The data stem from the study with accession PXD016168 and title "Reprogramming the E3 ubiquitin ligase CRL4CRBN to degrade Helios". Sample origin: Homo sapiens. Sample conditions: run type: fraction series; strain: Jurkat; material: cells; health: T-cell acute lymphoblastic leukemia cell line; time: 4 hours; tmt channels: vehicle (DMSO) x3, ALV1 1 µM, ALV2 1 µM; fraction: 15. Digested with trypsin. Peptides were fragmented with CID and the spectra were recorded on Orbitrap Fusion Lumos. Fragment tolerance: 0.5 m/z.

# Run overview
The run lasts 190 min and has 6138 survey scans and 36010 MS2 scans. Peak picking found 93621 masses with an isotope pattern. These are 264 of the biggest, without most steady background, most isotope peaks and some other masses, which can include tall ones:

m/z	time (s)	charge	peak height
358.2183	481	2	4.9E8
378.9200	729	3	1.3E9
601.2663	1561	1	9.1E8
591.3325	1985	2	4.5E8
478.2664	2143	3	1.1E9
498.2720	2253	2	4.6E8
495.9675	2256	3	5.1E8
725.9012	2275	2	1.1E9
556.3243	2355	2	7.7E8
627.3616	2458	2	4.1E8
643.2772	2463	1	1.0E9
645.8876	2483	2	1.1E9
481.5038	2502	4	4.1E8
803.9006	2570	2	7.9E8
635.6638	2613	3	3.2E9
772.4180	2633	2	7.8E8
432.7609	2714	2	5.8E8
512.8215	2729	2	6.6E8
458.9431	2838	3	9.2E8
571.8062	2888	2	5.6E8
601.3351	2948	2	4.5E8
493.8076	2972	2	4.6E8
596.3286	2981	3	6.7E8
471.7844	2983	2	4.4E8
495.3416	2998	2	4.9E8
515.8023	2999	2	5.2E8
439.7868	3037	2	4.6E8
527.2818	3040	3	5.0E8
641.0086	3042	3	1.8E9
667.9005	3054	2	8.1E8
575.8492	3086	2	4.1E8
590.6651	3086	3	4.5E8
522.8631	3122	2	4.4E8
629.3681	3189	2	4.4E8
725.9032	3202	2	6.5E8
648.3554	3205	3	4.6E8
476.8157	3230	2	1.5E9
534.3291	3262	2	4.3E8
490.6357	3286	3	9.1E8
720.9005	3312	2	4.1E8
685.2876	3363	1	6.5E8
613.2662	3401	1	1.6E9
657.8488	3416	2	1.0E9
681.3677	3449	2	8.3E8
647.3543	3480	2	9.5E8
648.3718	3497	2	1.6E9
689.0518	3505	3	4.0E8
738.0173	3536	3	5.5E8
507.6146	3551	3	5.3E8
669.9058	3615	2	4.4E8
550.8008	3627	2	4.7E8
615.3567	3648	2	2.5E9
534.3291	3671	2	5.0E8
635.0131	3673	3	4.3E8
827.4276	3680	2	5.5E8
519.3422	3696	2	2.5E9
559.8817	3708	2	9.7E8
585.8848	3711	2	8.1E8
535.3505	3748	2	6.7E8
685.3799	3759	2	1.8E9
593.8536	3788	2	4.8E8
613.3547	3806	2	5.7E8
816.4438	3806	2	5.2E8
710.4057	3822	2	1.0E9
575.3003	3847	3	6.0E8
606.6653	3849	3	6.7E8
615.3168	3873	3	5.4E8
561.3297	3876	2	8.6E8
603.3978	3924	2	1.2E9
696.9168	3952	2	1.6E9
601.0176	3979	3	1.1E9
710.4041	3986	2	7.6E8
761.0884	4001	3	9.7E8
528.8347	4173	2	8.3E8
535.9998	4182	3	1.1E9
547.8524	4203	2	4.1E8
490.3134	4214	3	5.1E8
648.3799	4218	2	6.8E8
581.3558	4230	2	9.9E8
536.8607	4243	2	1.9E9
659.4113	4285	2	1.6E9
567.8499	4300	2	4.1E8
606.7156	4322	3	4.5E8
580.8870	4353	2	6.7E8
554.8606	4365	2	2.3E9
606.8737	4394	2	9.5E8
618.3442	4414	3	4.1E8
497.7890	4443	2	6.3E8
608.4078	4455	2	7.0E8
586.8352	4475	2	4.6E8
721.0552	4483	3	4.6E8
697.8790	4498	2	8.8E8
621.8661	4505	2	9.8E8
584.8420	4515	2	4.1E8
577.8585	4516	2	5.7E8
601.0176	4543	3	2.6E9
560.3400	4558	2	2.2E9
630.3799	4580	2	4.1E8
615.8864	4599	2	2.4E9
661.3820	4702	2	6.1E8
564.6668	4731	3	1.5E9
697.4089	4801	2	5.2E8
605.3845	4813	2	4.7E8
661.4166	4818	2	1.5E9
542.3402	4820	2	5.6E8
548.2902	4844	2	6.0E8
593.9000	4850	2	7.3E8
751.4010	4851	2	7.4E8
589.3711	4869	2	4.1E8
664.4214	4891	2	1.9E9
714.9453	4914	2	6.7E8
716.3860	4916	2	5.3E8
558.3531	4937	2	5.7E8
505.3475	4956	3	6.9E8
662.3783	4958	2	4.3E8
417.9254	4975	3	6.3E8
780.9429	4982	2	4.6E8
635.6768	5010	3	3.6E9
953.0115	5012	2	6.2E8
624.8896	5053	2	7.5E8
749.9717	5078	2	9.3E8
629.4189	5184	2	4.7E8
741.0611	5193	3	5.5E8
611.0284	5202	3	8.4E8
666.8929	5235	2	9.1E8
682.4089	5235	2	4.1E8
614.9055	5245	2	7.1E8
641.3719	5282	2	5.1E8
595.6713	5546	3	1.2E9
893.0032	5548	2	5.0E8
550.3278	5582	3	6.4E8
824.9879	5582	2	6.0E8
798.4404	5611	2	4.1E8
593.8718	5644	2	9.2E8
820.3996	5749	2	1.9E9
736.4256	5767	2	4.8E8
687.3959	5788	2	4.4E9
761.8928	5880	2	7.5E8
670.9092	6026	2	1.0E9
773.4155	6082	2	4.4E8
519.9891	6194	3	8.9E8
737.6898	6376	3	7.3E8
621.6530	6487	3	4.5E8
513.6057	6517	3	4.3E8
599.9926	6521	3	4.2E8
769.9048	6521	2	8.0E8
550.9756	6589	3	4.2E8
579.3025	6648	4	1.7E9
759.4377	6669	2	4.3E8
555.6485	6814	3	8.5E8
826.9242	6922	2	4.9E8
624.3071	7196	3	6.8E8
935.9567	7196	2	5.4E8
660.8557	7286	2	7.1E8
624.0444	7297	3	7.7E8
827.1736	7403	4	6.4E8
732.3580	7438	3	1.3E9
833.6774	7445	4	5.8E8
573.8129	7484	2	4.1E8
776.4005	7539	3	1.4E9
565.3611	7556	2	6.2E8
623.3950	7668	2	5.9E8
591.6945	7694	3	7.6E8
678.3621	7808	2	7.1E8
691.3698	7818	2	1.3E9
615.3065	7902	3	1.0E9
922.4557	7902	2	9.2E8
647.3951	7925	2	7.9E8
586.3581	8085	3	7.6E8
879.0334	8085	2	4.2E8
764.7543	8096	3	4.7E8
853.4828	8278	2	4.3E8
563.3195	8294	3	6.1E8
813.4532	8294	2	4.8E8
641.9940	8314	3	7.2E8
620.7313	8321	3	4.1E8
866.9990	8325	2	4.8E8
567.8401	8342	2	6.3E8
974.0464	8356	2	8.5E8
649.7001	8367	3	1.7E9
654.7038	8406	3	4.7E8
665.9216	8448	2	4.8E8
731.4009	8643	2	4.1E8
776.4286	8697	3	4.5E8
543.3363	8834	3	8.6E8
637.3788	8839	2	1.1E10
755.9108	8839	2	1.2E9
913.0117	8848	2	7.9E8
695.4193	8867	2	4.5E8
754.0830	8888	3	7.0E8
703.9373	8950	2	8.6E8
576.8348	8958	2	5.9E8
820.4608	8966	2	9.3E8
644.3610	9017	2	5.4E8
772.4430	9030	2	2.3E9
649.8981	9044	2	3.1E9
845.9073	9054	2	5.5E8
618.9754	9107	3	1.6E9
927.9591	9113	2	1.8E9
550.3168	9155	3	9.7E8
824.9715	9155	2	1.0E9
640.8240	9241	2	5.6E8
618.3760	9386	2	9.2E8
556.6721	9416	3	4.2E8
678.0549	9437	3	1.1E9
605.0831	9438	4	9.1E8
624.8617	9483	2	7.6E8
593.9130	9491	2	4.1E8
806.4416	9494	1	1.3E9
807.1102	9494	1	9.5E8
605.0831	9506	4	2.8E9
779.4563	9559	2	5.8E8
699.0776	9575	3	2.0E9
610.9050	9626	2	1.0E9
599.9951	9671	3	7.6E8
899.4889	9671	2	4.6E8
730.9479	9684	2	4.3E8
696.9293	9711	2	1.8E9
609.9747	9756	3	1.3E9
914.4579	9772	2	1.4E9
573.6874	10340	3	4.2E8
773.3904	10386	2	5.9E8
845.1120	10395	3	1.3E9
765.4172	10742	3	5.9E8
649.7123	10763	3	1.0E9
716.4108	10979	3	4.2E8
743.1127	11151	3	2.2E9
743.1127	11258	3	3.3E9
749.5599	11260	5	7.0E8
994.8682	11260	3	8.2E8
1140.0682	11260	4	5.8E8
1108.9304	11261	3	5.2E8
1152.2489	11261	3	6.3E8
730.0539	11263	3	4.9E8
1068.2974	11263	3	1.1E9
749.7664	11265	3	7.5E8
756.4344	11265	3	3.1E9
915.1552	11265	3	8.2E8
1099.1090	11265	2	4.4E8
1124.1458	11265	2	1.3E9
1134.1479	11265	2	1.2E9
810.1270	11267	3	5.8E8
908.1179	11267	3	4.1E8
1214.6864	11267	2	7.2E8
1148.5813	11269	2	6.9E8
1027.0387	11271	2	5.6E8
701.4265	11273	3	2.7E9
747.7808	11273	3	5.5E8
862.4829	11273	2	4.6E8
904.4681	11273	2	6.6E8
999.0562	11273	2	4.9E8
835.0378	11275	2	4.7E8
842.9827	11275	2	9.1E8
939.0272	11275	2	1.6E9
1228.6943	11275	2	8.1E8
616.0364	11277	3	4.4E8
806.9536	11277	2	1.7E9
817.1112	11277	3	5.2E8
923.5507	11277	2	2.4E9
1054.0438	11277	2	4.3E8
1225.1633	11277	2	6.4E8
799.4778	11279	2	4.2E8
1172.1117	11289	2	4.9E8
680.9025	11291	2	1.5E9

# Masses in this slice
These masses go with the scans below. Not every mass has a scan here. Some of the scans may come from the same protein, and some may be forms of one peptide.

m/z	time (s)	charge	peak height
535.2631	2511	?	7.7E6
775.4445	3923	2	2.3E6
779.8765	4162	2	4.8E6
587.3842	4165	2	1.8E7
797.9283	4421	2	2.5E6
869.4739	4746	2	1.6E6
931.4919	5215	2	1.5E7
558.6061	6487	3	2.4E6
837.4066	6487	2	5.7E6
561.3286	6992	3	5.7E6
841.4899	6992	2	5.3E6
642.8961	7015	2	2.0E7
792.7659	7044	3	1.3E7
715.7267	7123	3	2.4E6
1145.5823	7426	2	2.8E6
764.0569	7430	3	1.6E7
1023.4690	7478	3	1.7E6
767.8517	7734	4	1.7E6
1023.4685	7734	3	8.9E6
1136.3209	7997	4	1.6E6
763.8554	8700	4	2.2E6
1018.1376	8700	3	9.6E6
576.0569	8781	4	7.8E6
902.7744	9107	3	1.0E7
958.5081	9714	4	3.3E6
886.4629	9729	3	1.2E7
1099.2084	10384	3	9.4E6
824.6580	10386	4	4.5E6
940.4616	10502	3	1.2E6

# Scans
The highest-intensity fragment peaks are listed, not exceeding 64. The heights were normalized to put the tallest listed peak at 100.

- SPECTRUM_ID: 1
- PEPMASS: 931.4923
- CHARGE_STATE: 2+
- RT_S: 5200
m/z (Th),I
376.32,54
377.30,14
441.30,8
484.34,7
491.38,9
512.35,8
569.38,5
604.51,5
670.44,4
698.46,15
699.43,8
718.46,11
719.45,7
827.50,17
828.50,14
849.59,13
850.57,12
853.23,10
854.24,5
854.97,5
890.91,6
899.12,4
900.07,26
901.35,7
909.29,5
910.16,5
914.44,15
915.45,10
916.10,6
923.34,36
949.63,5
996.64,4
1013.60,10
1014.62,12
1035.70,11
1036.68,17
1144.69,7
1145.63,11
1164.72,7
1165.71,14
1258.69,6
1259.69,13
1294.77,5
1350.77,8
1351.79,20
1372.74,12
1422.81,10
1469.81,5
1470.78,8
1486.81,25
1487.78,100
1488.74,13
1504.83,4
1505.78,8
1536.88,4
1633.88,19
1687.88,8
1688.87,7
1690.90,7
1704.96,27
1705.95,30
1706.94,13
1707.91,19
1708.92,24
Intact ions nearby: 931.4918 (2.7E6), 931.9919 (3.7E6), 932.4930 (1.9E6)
Fragment assignments: 376.32 y1; 491.38 y2; 604.51 y3; 718.46 y4; 849.59 y5; 1035.70 y7; 1164.72 y8; 1350.77 y10; 441.30 b2; 512.35 b3; 569.38 b4; 698.46 b5; 827.50 b6; 914.44 b7; 1013.60 b8; 1144.69 b9; 1258.69 b10; 1486.81 b12; 996.64 b8-NH3; 1469.81 b12-NH3; 484.34 a3; 670.44 a5; 377.30 y1 M+1; 699.43 b5 M+1; 915.45 b7 M+1
Suggested sequence: [+229.1629]-PNAGEESVMNLDK[+229.1629] (0.99)
Protein: Succinate dehydrogenase [ubiquinone] flavoprotein subunit, mitochondrial (SDHA, P31040)

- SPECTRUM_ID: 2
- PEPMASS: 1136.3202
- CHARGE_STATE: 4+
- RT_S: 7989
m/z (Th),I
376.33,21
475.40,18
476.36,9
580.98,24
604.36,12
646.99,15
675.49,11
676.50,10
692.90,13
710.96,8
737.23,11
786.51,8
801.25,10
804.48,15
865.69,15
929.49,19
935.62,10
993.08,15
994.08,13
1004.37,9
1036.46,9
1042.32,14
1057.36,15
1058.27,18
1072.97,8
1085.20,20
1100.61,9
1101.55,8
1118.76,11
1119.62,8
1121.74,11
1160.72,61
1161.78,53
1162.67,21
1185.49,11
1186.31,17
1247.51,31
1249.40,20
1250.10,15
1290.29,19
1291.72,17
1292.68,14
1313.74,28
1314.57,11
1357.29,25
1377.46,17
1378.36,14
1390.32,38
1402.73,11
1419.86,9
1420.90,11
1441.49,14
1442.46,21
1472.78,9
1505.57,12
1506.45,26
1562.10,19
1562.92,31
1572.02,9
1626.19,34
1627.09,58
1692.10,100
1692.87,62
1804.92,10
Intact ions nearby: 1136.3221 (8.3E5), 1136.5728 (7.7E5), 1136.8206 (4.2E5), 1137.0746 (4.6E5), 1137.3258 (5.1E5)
Fragment assignments: 376.33 y1; 475.40 y2; 604.36 y3; 675.49 y4; 804.48 y5; 935.62 y6; 1160.72 y8; 580.98 y8++; 1291.72 y9; 1419.86 y10; 1402.73 b10; 865.69 b13++; 929.49 b14++; 1121.74 b17++; 1250.10 b19++; 1313.74 b20++; 1626.19 b25++; 1692.10 b26++; 786.51 y5-H2O; 1185.49 b18++ or b8-NH3; 1161.78 y8 M+1; 1292.68 y9 M+1
Suggested sequence: [+229.1629]-TQ[+0.9840]HEEFVTSLAQQQQQQQQQQQQLQMPQMEAEVK[+229.1629] (0.35); or [+229.1629]-TQHEEFVTSLAQ[+0.9840]QQQQQQQQQQQLQMPQMEAEVK[+229.1629] (0.30); or [+229.1629]-TQHEEFVTSLAQQ[+0.9840]QQQQQQQQQQLQMPQMEAEVK[+229.1629] (0.15); or [+229.1629]-TQHEEFVTSLAQQQ[+0.9840]QQQQQQQQQLQMPQMEAEVK[+229.1629] (0.05)
The doubt is over which residue is modified.
Protein: Calcium homeostasis endoplasmic reticulum protein (CHERP, Q8IWX8)

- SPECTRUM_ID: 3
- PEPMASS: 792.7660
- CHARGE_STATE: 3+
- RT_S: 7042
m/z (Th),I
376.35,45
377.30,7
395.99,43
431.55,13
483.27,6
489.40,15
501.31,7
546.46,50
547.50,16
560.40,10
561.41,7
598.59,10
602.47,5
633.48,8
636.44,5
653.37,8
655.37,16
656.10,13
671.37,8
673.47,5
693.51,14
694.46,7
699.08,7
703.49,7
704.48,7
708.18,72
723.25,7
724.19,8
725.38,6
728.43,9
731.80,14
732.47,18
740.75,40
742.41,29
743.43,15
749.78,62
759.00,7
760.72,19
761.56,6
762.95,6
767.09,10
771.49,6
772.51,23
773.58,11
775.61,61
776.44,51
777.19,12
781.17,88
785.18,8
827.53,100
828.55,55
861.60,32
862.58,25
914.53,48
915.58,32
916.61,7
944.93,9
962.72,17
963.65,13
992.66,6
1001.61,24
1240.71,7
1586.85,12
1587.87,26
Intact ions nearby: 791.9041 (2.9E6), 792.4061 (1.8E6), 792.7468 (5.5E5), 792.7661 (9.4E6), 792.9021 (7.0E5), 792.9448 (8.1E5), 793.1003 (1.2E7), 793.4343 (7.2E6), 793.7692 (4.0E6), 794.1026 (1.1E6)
Fragment assignments: 376.35 y1; 489.40 y2; 546.46 y3; 693.51 y4; 395.99 y5++; 861.60 y6; 431.55 y6++; 962.72 y7; 731.80 y12++; 775.61 y13++; 560.40 b3; 728.43 b5; 827.53 b6; 914.53 b7; 708.18 b12++; 1586.85 b14; 944.93 b17++; 772.51 y5-H2O; 598.59 b10-H2O++; 655.37 b11-H2O++; 699.08 b12-H2O++; 749.78 b13-H2O++; 785.18 b14-H2O++; 377.30 y1 M+1; 547.50 y3 M+1; 694.46 y4 M+1; 828.55 b6 M+1; 915.58 b7 M+1; 963.65 y7 M+1
Suggested sequence: [+229.1629]-ENSPAVSPTTNSTAPFGLK[+229.1629] (0.99)
Protein: Leucine-rich repeat and calponin homology domain-containing protein 1 (LRCH1, Q9Y2L9)

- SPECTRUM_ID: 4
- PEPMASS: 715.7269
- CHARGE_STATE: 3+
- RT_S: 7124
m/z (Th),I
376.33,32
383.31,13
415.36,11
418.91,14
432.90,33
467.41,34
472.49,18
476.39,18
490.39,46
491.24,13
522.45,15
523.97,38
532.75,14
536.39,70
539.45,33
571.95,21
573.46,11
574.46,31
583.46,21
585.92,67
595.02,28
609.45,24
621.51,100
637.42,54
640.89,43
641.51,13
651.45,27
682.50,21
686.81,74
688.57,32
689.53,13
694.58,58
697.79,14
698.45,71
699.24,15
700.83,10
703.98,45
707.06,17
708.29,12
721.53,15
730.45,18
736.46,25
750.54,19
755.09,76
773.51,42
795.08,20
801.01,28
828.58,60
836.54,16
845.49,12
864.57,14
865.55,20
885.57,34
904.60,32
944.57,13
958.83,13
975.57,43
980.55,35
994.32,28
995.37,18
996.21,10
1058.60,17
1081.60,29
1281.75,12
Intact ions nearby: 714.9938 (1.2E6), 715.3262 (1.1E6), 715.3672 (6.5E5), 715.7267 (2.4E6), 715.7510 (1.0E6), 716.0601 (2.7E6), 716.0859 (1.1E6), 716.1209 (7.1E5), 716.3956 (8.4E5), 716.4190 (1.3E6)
Fragment assignments: 376.33 y1; 490.39 y2; 637.42 y3; 750.54 y4; 865.55 y5; 980.55 y6; 1081.60 y7; 1281.75 y9; 641.51 y9++; 609.45 b3; 383.31 b5++; 864.57 b6; 432.90 b6++; 476.39 b7++; 583.46 b9++; 640.89 b10++; 698.45 b11++; 755.09 b12++; 828.58 b13++; 885.57 b14++; 523.97 b8-H2O++; 836.54 a6; 491.24 y2 M+1
Suggested sequence: [+229.1629]-LEHVGVSLTDDLM[+15.9949]NK[+229.1629] (0.99)
Protein: FAST kinase domain-containing protein 5, mitochondrial (FASTKD5, Q7L8L6)

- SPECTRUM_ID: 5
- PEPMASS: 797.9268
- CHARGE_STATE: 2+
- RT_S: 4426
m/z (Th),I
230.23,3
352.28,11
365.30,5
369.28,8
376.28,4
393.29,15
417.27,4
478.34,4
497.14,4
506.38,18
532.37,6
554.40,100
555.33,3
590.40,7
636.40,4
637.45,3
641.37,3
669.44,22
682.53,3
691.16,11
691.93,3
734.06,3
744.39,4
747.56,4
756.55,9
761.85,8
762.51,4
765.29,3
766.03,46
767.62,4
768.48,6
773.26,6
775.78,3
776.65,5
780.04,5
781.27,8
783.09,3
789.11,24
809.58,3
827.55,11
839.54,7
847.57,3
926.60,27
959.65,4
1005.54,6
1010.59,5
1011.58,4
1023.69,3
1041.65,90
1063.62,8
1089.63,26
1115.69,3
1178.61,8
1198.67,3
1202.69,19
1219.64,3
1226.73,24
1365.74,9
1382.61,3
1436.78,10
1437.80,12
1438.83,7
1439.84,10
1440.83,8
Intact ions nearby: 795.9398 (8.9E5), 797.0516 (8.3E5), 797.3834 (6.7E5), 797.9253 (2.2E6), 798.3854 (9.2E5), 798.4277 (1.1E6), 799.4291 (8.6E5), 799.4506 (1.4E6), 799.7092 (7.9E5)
Fragment assignments: 369.28 y3; 554.40 y5; 768.48 y7; 839.54 y8; 1089.63 y10; 1202.69 y11; 393.29 b1; 506.38 b2; 756.55 b4; 827.55 b5; 1041.65 b7; 1226.73 b9; 352.28 y3-NH3; 809.58 b5-H2O; 1023.69 b7-H2O; 365.30 a1; 478.34 a2; 1198.67 a9; 669.44 y6 or b3; 926.60 y9 or b6; 789.11 prec-H2O++; 555.33 y5 M+1
Suggested sequence: [+229.1629]-YLYSAVDGQPPR (0.99)
Protein: Chondroitin sulfate synthase 1 (CHSY1, Q86X52)

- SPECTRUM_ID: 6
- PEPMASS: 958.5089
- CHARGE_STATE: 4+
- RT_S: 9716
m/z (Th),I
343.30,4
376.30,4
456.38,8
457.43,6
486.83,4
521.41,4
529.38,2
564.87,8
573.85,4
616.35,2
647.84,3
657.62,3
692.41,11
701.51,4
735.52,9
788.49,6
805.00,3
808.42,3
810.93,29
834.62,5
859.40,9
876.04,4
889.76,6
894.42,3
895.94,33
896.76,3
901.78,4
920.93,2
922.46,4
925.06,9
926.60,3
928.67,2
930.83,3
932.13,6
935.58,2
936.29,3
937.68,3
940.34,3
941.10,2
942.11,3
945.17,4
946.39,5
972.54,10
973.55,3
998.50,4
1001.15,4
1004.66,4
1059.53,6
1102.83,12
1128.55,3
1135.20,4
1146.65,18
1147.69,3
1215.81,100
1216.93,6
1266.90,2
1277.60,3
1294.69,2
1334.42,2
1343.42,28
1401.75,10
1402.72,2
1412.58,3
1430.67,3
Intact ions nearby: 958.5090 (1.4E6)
Fragment assignments: 376.30 y1; 876.04 y11++; 926.60 y12++; 1004.66 y14++; 1102.83 y16++; 735.52 y16+++; 1215.81 y18++; 810.93 y18+++; 1294.69 y20++; 1343.42 y21++; 895.94 y21+++; 925.06 y22+++; 529.38 b3; 616.35 b4; 788.49 b6; 859.40 b7; 972.54 b8; 1059.53 b9; 1146.65 b10; 1401.75 b13; 935.58 y6-H2O; 1128.55 b10-H2O; 973.55 b8 M+1; 1147.69 b10 M+1; 1402.72 b13 M+1
Suggested sequence: [+229.1629]-EGLSGDALSSPSAPEPVVGTPDDK[+229.1629]LDADYIK[+229.1629] (0.99)
Protein: SEC14-like protein 1 (SEC14L1, Q92503)

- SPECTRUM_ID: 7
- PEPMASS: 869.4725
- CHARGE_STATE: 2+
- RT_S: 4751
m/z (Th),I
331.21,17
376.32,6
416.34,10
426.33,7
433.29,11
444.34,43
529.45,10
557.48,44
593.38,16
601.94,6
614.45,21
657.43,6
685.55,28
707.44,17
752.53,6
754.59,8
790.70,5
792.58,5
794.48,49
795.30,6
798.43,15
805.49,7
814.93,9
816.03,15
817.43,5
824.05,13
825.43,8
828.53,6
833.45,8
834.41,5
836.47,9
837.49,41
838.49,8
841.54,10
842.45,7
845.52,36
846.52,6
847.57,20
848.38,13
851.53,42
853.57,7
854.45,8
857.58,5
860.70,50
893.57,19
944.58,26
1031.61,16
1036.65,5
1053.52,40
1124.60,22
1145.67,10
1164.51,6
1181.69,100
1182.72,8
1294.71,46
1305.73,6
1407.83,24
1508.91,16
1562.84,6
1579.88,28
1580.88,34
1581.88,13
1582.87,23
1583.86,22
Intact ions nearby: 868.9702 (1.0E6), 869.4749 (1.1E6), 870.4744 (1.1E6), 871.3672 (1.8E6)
Fragment assignments: 376.32 y1; 433.29 y2; 593.38 y3; 707.44 y4; 794.48 y5; 893.57 y6; 1053.52 y7; 1124.60 y8; 1181.69 y9; 1294.71 y10; 1407.83 y11; 331.21 b1; 444.34 b2; 557.48 b3; 614.45 b4; 685.55 b5; 845.52 b6; 944.58 b7; 1031.61 b8; 1145.67 b9; 1305.73 b10; 1036.65 y7-NH3; 1164.51 y9-NH3; 426.33 b2-H2O; 828.53 b6-NH3; 529.45 a3; 657.43 a5; 416.34 a2 or y2-NH3; 860.70 prec-H2O++; 795.30 y5 M+1; 846.52 b6 M+1; 1182.72 y9 M+1
Suggested sequence: [+229.1629]-TLLGAC[+57.0215]VSNC[+57.0215]GK[+229.1629] (0.99)
Protein: Signal transducing adapter molecule 1 (STAM, Q92783)

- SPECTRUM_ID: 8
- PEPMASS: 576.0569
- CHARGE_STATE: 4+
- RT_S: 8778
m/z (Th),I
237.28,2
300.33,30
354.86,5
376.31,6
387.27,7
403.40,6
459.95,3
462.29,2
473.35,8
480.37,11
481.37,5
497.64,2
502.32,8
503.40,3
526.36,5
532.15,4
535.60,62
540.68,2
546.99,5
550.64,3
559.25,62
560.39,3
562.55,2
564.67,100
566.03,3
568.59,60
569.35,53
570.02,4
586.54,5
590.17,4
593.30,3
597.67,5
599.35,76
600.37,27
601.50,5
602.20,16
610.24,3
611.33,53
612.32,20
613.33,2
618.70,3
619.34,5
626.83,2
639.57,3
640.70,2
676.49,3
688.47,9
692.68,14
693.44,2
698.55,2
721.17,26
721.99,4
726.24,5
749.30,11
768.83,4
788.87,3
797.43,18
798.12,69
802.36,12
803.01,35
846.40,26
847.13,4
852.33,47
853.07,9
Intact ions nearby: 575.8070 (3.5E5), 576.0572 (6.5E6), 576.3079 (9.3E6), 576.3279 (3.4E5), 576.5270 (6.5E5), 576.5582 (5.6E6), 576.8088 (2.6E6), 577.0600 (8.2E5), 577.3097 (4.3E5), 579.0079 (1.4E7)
Fragment assignments: 387.27 y3; 502.32 y4; 599.35 y5; 300.33 y5++; 698.55 y6; 692.68 y11++; 749.30 y12++; 797.43 y13++; 846.40 y14++; 564.67 y14+++; 480.37 b2; 611.33 b3; 721.17 b10++; 802.36 b11++; 535.60 b11+++; 852.33 b12++; 568.59 b12+++; 602.20 b8++ or y15-H2O+++; 503.40 y4 M+1; 600.37 y5 M+1; 612.32 b3 M+1
Suggested sequence: [+229.1629]-YSMPPLFHTHYVPDIVR (0.99)
Protein: Poly(A) RNA polymerase GLD2 (TENT2, Q6PIY7)

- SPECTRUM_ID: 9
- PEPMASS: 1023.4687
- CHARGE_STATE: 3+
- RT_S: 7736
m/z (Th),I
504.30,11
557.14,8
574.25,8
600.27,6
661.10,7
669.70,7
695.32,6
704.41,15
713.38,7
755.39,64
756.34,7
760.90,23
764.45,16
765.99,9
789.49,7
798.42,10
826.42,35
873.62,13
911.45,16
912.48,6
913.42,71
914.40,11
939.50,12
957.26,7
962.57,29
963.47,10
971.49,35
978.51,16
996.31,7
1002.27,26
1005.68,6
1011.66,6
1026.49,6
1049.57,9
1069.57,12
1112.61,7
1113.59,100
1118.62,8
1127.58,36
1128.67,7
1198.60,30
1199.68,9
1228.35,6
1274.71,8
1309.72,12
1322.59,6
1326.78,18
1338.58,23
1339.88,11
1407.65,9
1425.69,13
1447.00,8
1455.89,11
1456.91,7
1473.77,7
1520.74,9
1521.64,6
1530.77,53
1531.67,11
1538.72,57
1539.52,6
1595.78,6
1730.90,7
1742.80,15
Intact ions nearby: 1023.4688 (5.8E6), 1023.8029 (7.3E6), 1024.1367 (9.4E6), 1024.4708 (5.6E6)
Fragment assignments: 755.39 y6; 826.42 y7; 913.42 y8; 1127.58 y10; 1198.60 y11; 1326.78 y12; 1473.77 y13; 1530.77 y14; 765.99 y14++; 1730.90 y16; 978.51 y18++; 504.30 b2; 764.45 b4; 911.45 b5; 1113.59 b7; 1338.58 b9; 1425.69 b10; 1538.72 b11; 1595.78 b12; 798.42 b12++; 1742.80 b13; 971.49 b15++; 1274.71 b21++; 939.50 b23+++; 1407.65 b10-H2O; 1520.74 b11-H2O; 789.49 b12-H2O++; 962.57 b15-H2O++; 1069.57 b17-H2O++; 756.34 y6 M+1; 912.48 b5 M+1; 914.40 y8 M+1; 1128.67 y10 M+1; 1199.68 y11 M+1; 1531.67 y14 M+1; 1539.52 b11 M+1
Suggested sequence: [+229.1629]-C[+57.0215]NPYM[+15.9949]DSPQSIGFQATISAPHMHAY (0.99)
Protein: Protein-L-isoaspartate(D-aspartate) O-methyltransferase (PCMT1, P22061)

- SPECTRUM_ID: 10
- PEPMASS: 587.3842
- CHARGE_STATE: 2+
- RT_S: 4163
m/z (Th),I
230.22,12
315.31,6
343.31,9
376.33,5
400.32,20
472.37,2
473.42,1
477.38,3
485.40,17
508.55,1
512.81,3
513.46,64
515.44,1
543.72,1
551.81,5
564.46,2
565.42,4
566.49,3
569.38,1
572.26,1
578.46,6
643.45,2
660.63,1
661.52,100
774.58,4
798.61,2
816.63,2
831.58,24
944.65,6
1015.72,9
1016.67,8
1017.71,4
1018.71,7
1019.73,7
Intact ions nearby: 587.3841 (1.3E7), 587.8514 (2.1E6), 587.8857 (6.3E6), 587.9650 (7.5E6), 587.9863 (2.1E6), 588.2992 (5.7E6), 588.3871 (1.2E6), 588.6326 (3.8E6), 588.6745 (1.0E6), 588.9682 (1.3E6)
Fragment assignments: 376.33 y1; 477.38 y2; 564.46 y3; 661.52 y4; 774.58 y5; 831.58 y6; 343.31 b1; 400.32 b2; 513.46 b3; 798.61 b6; 643.45 y4-H2O; 315.31 a1; 485.40 a3; 578.46 prec-H2O++
Suggested sequence: [+229.1629]-IGIPSTK[+229.1629] (0.99)
Protein: Endoribonuclease Dicer (DICER1, Q9UPY3)

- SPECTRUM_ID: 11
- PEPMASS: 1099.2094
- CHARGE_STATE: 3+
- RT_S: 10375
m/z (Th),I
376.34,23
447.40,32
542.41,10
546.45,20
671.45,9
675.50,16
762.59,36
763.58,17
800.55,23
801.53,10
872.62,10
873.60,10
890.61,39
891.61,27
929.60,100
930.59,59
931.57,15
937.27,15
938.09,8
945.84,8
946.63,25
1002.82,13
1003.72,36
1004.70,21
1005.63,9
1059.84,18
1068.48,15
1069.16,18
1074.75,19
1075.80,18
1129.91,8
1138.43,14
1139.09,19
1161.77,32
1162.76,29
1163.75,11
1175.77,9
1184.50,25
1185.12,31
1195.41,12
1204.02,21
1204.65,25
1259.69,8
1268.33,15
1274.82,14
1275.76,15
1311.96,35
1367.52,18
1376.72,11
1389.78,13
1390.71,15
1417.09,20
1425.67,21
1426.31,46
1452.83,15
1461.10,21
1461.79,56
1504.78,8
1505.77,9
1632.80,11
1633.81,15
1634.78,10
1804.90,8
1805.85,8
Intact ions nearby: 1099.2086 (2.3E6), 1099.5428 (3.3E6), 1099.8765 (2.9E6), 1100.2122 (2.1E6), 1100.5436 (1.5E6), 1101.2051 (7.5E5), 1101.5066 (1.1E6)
Fragment assignments: 376.34 y1; 447.40 y2; 546.45 y3; 675.50 y4; 762.59 y5; 890.61 y6; 1003.72 y7; 1074.75 y8; 1161.77 y9; 1274.82 y10; 1184.50 y20++; 542.41 b3; 671.45 b4; 800.55 b5; 929.60 b6; 1389.78 b10; 1504.78 b11; 1632.80 b12; 1204.02 b20++; 872.62 y6-H2O; 873.60 y6-NH3; 763.58 y5 M+1; 801.53 b5 M+1; 891.61 y6 M+1; 930.59 b6 M+1; 1162.76 y9 M+1; 1505.77 b11 M+1
Suggested sequence: [+229.1629]-QLAEEEPM[+15.9949]DTDQGNSMLSAIQSEVAK[+229.1629] (0.98)
Protein: Ubiquitin carboxyl-terminal hydrolase isozyme L5 (UCHL5, Q9Y5K5)

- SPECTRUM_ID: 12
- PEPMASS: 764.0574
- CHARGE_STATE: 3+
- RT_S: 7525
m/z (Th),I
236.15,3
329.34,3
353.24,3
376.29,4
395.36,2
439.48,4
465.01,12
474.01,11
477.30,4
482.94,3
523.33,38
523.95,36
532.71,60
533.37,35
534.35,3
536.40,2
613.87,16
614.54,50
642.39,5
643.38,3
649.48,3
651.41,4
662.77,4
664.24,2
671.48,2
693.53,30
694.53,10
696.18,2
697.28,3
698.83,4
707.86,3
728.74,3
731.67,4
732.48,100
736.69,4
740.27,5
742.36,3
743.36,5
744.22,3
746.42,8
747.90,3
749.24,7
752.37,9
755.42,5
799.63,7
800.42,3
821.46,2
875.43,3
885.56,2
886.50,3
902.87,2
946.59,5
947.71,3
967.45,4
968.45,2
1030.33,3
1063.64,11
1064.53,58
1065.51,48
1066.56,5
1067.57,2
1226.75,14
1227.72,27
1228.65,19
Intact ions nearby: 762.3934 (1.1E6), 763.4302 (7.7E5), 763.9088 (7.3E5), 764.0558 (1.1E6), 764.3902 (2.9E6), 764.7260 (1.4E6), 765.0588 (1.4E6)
Fragment assignments: 395.36 y3; 967.45 y9; 1064.53 y10; 532.71 y10++; 1227.72 y11; 614.54 y11++; 799.63 y15++; 329.34 b1; 523.33 b3; 693.53 b5; 1063.64 b9; 1226.75 b10; 613.87 b10++; 523.95 y10-H2O++; 946.59 b8-H2O; 694.53 b5 M+1; 947.71 b8-H2O M+1; 968.45 y9 M+1; 1065.51 y10 M+1; 1228.65 y11 M+1
Suggested sequence: [+229.1629]-VPPGLPSSVYPPSSGEDYGR (0.90)
Protein: Transcription factor E2-alpha (TCF3, P15923)

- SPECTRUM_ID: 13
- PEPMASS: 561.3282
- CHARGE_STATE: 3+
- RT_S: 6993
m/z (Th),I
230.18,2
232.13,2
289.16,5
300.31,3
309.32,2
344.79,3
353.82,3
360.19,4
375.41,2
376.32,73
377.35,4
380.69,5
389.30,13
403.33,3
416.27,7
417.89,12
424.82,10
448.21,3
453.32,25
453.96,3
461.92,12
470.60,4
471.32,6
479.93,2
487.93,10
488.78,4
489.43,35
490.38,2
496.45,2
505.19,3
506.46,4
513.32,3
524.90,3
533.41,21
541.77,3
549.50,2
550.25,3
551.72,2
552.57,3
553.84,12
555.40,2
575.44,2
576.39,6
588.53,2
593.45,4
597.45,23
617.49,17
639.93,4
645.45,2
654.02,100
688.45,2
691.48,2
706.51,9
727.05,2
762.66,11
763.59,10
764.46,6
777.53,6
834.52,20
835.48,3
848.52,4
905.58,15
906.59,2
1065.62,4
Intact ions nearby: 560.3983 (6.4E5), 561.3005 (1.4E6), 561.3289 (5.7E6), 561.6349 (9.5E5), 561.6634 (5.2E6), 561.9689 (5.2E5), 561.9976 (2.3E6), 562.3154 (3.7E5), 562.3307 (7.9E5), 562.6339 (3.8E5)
Fragment assignments: 376.32 y1; 489.43 y2; 617.49 y3; 309.32 y3++; 777.53 y4; 389.30 y4++; 848.52 y5; 424.82 y5++; 506.46 b2; 593.45 b3; 706.51 b4; 834.52 b5; 417.89 b5++; 905.58 b6; 453.32 b6++; 1065.62 b7; 533.41 b7++; 597.45 b8++; 654.02 b9++; 688.45 b4-H2O; 377.35 y1 M+1; 490.38 y2 M+1; 835.48 b5 M+1; 906.59 b6 M+1
Suggested sequence: [+229.1629]-YLSIQAC[+57.0215]QIK[+229.1629] (0.99)
Protein: Leucine-rich repeat and calponin homology domain-containing protein 1 (LRCH1, Q9Y2L9)

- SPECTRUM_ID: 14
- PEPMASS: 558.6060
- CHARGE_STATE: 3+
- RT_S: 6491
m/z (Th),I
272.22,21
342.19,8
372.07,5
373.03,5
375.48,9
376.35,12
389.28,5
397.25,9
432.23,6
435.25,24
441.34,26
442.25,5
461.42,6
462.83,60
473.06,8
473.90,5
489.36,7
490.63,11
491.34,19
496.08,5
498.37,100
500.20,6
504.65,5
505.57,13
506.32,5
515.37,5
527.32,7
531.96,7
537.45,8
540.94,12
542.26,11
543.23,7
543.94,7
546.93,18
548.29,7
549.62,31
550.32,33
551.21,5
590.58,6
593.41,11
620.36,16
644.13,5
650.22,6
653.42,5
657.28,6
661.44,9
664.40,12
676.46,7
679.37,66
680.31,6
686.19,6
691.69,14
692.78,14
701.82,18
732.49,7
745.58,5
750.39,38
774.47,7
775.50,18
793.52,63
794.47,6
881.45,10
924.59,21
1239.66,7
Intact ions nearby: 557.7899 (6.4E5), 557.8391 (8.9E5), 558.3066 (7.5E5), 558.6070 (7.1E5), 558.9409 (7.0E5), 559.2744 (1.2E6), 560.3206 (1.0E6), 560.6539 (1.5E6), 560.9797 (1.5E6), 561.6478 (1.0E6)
Fragment assignments: 272.22 y2; 435.25 y3; 550.32 y4; 679.37 y5; 881.45 y7; 441.34 y7++; 505.57 y8++; 593.41 b3; 664.40 b4; 793.52 b5; 397.25 b5++; 924.59 b6; 462.83 b6++; 498.37 b7++; 1239.66 b9; 620.36 b9++; 701.82 b10++; 661.44 y5-H2O; 432.23 y7-H2O++; 657.28 y11-H2O++; 775.50 b5-H2O; 489.36 b7-H2O++; 750.39 y6 or b11++; 551.21 y4 M+1; 680.31 y5 M+1; 794.47 b5 M+1
Suggested sequence: [+229.1629]-LSYAEMAEDYPR (0.99)
Protein: H(+)/Cl(-) exchange transporter 6 (CLCN6, P51797)

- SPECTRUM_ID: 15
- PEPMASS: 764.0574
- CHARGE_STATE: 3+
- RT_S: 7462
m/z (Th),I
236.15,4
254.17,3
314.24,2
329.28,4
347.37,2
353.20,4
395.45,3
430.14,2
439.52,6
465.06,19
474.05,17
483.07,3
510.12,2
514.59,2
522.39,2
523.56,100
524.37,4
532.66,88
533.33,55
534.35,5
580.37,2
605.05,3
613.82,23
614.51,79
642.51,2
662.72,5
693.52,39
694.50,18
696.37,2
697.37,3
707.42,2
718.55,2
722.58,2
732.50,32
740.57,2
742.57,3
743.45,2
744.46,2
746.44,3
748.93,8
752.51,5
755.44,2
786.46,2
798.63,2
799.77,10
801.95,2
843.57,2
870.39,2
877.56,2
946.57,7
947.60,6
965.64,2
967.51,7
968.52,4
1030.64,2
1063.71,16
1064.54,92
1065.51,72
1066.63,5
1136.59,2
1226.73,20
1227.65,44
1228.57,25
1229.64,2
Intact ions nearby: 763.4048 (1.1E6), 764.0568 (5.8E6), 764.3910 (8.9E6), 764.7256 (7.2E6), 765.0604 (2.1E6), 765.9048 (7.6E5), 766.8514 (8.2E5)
The same precursor as scan 12. Shared peaks include scan 12's b10, b10++, y9, y10, y10++, y11, y11++ and y15++.
Fragment assignments: 696.37 y6; 870.39 y8; 967.51 y9; 1064.54 y10; 532.66 y10++; 1227.65 y11; 614.51 y11++; 799.77 y15++; 329.28 b1; 523.56 b3; 580.37 b4; 693.52 b5; 877.56 b7; 1063.71 b9; 1226.73 b10; 613.82 b10++; 946.57 b8-H2O; 605.05 b10-H2O++; 524.37 b3 M+1; 694.50 b5 M+1; 968.52 y9 M+1; 1065.51 y10 M+1; 1228.57 y11 M+1
Suggested sequence: [+229.1629]-VPPGLPSSVYPPSSGEDYGR (0.99)
Protein: Transcription factor E2-alpha (TCF3, P15923)

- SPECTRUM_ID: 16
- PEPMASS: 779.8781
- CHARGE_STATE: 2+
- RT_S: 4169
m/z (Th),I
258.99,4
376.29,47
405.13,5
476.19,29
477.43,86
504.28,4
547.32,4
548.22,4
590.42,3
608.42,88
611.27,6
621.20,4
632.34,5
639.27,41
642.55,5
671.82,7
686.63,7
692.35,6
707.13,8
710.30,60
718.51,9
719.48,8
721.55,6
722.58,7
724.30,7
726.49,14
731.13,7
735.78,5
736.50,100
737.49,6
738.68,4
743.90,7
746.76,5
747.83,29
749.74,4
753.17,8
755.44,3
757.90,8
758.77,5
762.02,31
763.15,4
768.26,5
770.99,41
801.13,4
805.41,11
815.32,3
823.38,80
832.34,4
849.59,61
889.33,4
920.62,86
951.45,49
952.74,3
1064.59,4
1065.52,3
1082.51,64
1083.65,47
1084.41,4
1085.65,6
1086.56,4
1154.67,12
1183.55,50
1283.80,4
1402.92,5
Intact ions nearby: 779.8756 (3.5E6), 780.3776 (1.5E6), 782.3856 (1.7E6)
Fragment assignments: 376.29 y1; 477.43 y2; 608.42 y3; 736.50 y4; 849.59 y5; 920.62 y6; 1083.65 y7; 1154.67 y8; 1283.80 y9; 642.55 y9++; 722.58 y10++; 405.13 b3; 476.19 b4; 639.27 b5; 710.30 b6; 823.38 b7; 951.45 b8; 1082.51 b9; 1183.55 b10; 590.42 y3-H2O; 718.51 y4-H2O; 621.20 b5-H2O; 692.35 b6-H2O; 805.41 b7-H2O; 1064.59 b9-H2O; 611.27 a5; 770.99 prec-H2O++; 737.49 y4 M+1
Suggested sequence: DC[+57.0215]EAYALQMTK[+229.1629] (0.99)
Protein: Exosome RNA helicase MTR4 (MTREX, P42285)

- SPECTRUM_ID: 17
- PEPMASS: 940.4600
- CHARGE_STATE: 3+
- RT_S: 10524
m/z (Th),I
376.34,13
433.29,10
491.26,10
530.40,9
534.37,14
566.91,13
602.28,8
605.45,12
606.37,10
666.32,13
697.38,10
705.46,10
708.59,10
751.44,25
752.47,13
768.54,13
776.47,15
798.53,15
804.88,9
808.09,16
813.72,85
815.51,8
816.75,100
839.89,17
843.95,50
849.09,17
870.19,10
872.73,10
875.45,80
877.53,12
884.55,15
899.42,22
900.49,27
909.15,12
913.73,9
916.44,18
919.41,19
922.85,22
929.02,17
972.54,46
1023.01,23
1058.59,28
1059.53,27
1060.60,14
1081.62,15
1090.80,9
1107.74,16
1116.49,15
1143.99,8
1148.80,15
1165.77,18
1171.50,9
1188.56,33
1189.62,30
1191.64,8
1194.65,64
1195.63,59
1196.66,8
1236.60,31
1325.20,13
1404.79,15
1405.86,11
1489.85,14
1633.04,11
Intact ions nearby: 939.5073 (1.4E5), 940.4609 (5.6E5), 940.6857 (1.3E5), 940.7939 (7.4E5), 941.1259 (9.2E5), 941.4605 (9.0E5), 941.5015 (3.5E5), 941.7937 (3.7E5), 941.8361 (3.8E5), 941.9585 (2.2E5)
Fragment assignments: 376.34 y1; 491.26 y2; 605.45 y3; 899.42 y5; 530.40 y6++; 1188.56 y7; 708.59 y9++; 813.72 y11++; 870.19 y12++; 1165.77 y18++; 1081.62 b8; 1194.65 b9; 1404.79 b11; 816.75 b13++; 1171.50 y7-NH3; 1189.62 y7 M+1; 1195.63 b9 M+1; 1405.86 b11 M+1
Suggested sequence: [+229.1629]-LM[+15.9949]SSNSTDLPLNIEC[+57.0215]FM[+15.9949]NDK[+229.1629] (0.99)
Protein: Heat shock protein 105 kDa (HSPH1, Q92598)

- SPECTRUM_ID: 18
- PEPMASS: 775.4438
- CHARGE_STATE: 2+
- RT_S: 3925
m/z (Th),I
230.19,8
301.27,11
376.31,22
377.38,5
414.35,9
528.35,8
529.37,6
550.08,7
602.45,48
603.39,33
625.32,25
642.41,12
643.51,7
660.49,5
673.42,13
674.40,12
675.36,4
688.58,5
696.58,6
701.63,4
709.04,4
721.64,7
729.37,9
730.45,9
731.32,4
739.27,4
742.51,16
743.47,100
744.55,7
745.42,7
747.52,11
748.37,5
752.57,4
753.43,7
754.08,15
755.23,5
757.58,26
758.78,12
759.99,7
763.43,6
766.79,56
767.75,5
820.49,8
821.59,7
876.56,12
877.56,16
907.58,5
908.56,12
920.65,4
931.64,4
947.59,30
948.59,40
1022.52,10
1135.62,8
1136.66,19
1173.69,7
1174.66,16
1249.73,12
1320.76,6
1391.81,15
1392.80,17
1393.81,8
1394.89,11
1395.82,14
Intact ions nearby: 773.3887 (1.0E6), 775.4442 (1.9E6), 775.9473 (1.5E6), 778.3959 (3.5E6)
Fragment assignments: 376.31 y1; 602.45 y3; 673.42 y4; 820.49 y5; 907.58 y6; 1135.62 y8; 301.27 b1; 414.35 b2; 528.35 b3; 642.41 b4; 729.37 b5; 876.56 b6; 947.59 b7; 1173.69 b9; 625.32 b4-NH3; 766.79 prec-NH3++; 377.38 y1 M+1
Suggested sequence: [+229.1629]-AINNSFAPEK[+229.1629] via the M+1 peak (0.70); or [+229.1629]-AINN[+0.9840]SFAPEK[+229.1629] (0.25)
The extra dalton could be deamidation or an isotope peak.
Protein: DNA replication ATP-dependent helicase/nuclease DNA2 (DNA2, P51530)

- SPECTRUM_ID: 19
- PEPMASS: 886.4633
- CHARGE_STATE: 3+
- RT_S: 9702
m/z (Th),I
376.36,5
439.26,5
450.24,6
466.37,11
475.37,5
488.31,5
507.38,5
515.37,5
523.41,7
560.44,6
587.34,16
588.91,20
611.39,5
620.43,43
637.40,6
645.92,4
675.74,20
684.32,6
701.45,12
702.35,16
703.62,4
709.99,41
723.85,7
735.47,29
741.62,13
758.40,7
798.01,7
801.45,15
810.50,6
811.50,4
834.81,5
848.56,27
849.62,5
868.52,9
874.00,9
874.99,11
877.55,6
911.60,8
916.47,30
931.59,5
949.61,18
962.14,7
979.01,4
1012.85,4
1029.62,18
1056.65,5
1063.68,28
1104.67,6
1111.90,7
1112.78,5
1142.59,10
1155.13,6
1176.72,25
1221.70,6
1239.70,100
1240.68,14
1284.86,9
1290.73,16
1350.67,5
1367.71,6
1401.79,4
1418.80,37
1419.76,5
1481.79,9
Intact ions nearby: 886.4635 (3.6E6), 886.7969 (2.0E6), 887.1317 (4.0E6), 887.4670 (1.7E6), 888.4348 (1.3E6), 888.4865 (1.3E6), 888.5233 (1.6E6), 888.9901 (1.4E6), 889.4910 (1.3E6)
Fragment assignments: 450.24 y4; 587.34 y5; 702.35 y6; 801.45 y7; 916.47 y8; 1029.62 y9; 515.37 y9++; 1142.59 y10; 1239.70 y11; 1367.71 y12; 1481.79 y13; 741.62 y13++; 798.01 y14++; 962.14 y17++; 507.38 b2; 735.47 b4; 848.56 b5; 949.61 b6; 1063.68 b7; 1176.72 b8; 588.91 b8++; 1290.73 b9; 1418.80 b10; 709.99 b10++; 758.40 b11++; 1104.67 b17++; 1155.13 b18++; 1221.70 y11-H2O; 611.39 y11-H2O++; 931.59 b6-H2O; 1401.79 b10-NH3; 620.43 b3 or y11++; 849.62 b5 M+1; 1240.68 y11 M+1; 1419.76 b10 M+1
Suggested sequence: [+229.1629]-YNLDLTNLNQPLLDVDHTSSR (0.99)
Protein: Endoribonuclease Dicer (DICER1, Q9UPY3)

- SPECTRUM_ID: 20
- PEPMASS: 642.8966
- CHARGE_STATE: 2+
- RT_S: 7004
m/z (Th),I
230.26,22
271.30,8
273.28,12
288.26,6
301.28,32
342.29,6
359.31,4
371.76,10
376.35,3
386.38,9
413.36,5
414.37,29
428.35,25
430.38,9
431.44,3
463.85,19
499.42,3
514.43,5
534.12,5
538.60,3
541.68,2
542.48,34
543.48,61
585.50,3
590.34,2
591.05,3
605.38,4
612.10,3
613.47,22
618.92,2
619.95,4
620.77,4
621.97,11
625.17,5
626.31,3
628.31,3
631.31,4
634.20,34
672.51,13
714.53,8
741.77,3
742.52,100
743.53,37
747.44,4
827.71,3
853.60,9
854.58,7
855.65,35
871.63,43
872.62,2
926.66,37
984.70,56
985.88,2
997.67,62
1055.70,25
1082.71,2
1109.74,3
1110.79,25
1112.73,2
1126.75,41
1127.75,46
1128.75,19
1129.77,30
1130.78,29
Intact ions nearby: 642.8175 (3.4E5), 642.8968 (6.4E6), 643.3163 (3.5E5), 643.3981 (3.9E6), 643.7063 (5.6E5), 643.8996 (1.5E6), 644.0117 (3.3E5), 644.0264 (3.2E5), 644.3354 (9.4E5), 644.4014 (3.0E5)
Fragment assignments: 288.26 y2; 359.31 y3; 430.38 y4; 543.48 y5; 672.51 y6; 743.53 y7; 871.63 y8; 984.70 y9; 301.28 b1; 414.37 b2; 542.48 b3; 613.47 b4; 742.52 b5; 855.65 b6; 926.66 b7; 997.67 b8; 1110.79 b9; 271.30 y2-NH3; 342.29 y3-NH3; 413.36 y4-NH3; 853.60 y8-H2O; 273.28 a1; 386.38 a2; 514.43 a3; 585.50 a4; 714.53 a5; 827.71 a6; 634.20 prec-H2O++; 431.44 y4 M+1; 872.62 y8 M+1; 985.88 y9 M+1
Suggested sequence: [+229.1629]-ALQAEIAALR (0.99)
Protein: Centromere protein P (CENPP, Q6IPU0)

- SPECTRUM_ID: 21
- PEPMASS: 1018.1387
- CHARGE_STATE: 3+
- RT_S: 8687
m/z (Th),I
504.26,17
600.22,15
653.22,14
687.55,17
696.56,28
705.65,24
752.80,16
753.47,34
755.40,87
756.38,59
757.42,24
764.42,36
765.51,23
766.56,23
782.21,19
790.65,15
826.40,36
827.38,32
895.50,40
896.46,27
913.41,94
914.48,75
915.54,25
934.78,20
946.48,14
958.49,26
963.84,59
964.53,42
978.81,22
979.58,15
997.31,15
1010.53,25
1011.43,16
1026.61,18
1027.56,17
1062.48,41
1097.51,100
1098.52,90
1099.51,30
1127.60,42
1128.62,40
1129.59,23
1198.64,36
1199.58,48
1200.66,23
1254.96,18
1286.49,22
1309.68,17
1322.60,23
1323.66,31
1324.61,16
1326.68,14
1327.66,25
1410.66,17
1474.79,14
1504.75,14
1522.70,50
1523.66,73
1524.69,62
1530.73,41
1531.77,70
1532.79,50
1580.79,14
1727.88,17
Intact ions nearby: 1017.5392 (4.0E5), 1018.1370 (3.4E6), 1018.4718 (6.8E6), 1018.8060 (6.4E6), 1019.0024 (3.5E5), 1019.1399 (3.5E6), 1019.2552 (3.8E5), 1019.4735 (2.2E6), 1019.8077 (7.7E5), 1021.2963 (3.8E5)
Relative to scan 9, this peptide measures about 15.99 Da lighter. The peaks in common include scan 9's y6, y7, y8, y10, y11, y12, y14 and y18++. Moved by the same mass, divided by the ion's charge: scan 9's b5 to 895.50, b7 to 1097.51, b9 to 1322.60, b11 to 1522.70, b12++ to 790.65.
Fragment assignments: 755.40 y6; 826.40 y7; 913.41 y8; 1026.61 y9; 1127.60 y10; 1198.64 y11; 1326.68 y12; 1530.73 y14; 978.81 y18++; 504.26 b2; 764.42 b4; 895.50 b5; 1010.53 b6; 1097.51 b7; 1322.60 b9; 1522.70 b11; 790.65 b12++; 963.84 b15++; 1309.68 y12-NH3; 1504.75 b11-H2O; 765.51 b4 M+1; 896.46 b5 M+1; 1011.43 b6 M+1
Suggested sequence: [+229.1629]-C[+57.0215]NPYMDSPQSIGFQATISAPHMHAY (0.99)
Protein: Protein-L-isoaspartate(D-aspartate) O-methyltransferase (PCMT1, P22061)

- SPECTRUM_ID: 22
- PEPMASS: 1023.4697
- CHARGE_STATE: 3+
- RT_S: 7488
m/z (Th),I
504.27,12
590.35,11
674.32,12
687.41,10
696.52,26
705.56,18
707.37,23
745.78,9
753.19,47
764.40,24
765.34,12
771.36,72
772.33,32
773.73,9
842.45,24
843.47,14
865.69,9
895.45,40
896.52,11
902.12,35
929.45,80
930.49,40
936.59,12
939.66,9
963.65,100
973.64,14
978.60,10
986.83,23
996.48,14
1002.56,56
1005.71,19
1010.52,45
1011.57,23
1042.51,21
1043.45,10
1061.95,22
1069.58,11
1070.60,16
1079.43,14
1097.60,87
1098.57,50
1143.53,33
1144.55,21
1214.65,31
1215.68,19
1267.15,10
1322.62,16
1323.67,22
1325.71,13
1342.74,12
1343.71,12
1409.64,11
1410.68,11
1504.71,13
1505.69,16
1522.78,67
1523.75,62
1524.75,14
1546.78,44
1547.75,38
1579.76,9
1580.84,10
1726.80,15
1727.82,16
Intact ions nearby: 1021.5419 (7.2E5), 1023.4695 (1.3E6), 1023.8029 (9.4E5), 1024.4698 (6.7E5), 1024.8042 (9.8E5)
Same precursor as scan 9, but 4 min earlier. A modification may sit on another residue here, which would move the fragments between the two sites. Recurring here: that scan's b2, b4 and b23+++.
Fragment assignments: 674.32 y5; 771.36 y6; 842.45 y7; 929.45 y8; 1042.51 y9; 1143.53 y10; 1214.65 y11; 1342.74 y12; 745.78 y13++; 1546.78 y14; 986.83 y18++; 504.27 b2; 764.40 b4; 895.45 b5; 1010.52 b6; 1097.60 b7; 1322.62 b9; 1409.64 b10; 705.56 b10++; 1522.78 b11; 1579.76 b12; 1726.80 b13; 963.65 b15++; 1070.60 b17++; 939.66 b23+++; 1504.71 b11-H2O; 1505.69 b11-NH3; 765.34 b4 M+1; 772.33 y6 M+1; 843.47 y7 M+1; 896.52 b5 M+1; 930.49 y8 M+1; 1011.57 b6 M+1; 1043.45 y9 M+1; 1098.57 b7 M+1; 1144.55 y10 M+1; 1215.68 y11 M+1; 1343.71 y12 M+1; 1410.68 b10 M+1; 1523.75 b11 M+1; 1547.75 y14 M+1; 1580.84 b12 M+1; 1727.82 b13 M+1
Suggested sequence: [+229.1629]-C[+57.0215]NPYMDSPQSIGFQATISAPHM[+15.9949]HAY (0.98)
Protein: Protein-L-isoaspartate(D-aspartate) O-methyltransferase (PCMT1, P22061)

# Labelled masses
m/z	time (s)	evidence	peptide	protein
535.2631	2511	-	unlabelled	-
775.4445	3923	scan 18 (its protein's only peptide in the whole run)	[+229.1629]-AINNSFAPEK[+229.1629] via the M+1 peak (uncertain)	DNA2 (rests on one peptide)
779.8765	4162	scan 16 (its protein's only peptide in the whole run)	DC[+57.0215]EAYALQMTK[+229.1629]	MTREX (rests on one peptide)
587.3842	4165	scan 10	[+229.1629]-IGIPSTK[+229.1629]	DICER1
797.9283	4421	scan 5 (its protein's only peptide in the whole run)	[+229.1629]-YLYSAVDGQPPR	CHSY1 (rests on one peptide)
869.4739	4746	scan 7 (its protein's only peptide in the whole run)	[+229.1629]-TLLGAC[+57.0215]VSNC[+57.0215]GK[+229.1629]	STAM (rests on one peptide)
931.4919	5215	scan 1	[+229.1629]-PNAGEESVMNLDK[+229.1629]	SDHA
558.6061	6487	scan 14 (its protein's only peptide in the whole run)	[+229.1629]-LSYAEMAEDYPR	CLCN6 (rests on one peptide)
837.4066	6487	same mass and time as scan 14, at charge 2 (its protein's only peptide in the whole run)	[+229.1629]-LSYAEMAEDYPR	CLCN6 (rests on one peptide)
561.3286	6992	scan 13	[+229.1629]-YLSIQAC[+57.0215]QIK[+229.1629]	LRCH1
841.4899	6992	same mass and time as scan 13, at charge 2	[+229.1629]-YLSIQAC[+57.0215]QIK[+229.1629]	LRCH1
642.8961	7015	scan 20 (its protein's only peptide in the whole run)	[+229.1629]-ALQAEIAALR	CENPP (rests on one peptide)
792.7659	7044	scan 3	[+229.1629]-ENSPAVSPTTNSTAPFGLK[+229.1629]	LRCH1
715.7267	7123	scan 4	[+229.1629]-LEHVGVSLTDDLM[+15.9949]NK[+229.1629]	FASTKD5
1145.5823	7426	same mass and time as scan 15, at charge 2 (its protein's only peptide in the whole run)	[+229.1629]-VPPGLPSSVYPPSSGEDYGR	TCF3 (rests on one peptide)
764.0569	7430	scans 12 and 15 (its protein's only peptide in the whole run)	[+229.1629]-VPPGLPSSVYPPSSGEDYGR	TCF3 (rests on one peptide)
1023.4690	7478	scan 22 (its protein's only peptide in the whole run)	[+229.1629]-C[+57.0215]NPYMDSPQSIGFQATISAPHM[+15.9949]HAY	PCMT1 (rests on one peptide)
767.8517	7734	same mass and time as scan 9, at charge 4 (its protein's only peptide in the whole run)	[+229.1629]-C[+57.0215]NPYM[+15.9949]DSPQSIGFQATISAPHMHAY	PCMT1 (rests on one peptide)
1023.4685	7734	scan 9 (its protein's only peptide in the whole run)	[+229.1629]-C[+57.0215]NPYM[+15.9949]DSPQSIGFQATISAPHMHAY	PCMT1 (rests on one peptide)
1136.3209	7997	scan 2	[+229.1629]-TQ[+0.9840]HEEFVTSLAQQQQQQQQQQQQLQMPQMEAEVK[+229.1629] (site uncertain)	CHERP
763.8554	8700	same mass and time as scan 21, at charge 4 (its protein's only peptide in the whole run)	[+229.1629]-C[+57.0215]NPYMDSPQSIGFQATISAPHMHAY	PCMT1 (rests on one peptide)
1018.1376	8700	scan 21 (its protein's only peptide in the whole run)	[+229.1629]-C[+57.0215]NPYMDSPQSIGFQATISAPHMHAY	PCMT1 (rests on one peptide)
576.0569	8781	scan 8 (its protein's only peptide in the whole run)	[+229.1629]-YSMPPLFHTHYVPDIVR	TENT2 (rests on one peptide)
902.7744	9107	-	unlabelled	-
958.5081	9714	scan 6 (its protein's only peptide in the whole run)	[+229.1629]-EGLSGDALSSPSAPEPVVGTPDDK[+229.1629]LDADYIK[+229.1629]	SEC14L1 (rests on one peptide)
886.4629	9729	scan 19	[+229.1629]-YNLDLTNLNQPLLDVDHTSSR	DICER1
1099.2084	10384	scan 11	[+229.1629]-QLAEEEPM[+15.9949]DTDQGNSMLSAIQSEVAK[+229.1629]	UCHL5
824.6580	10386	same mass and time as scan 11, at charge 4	[+229.1629]-QLAEEEPM[+15.9949]DTDQGNSMLSAIQSEVAK[+229.1629]	UCHL5
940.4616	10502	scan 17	[+229.1629]-LM[+15.9949]SSNSTDLPLNIEC[+57.0215]FM[+15.9949]NDK[+229.1629]	HSPH1

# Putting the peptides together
- Scans 3 and 13: 2 peptides of Leucine-rich repeat and calponin homology domain-containing protein 1 (LRCH1, Q9Y2L9). These scans cover residues 286-295 and 530-548 of its 728 residues.
- Scans 10 and 19: 2 peptides of Endoribonuclease Dicer (DICER1, Q9UPY3). These scans cover residues 907-913 and 976-996 of its 1922 residues.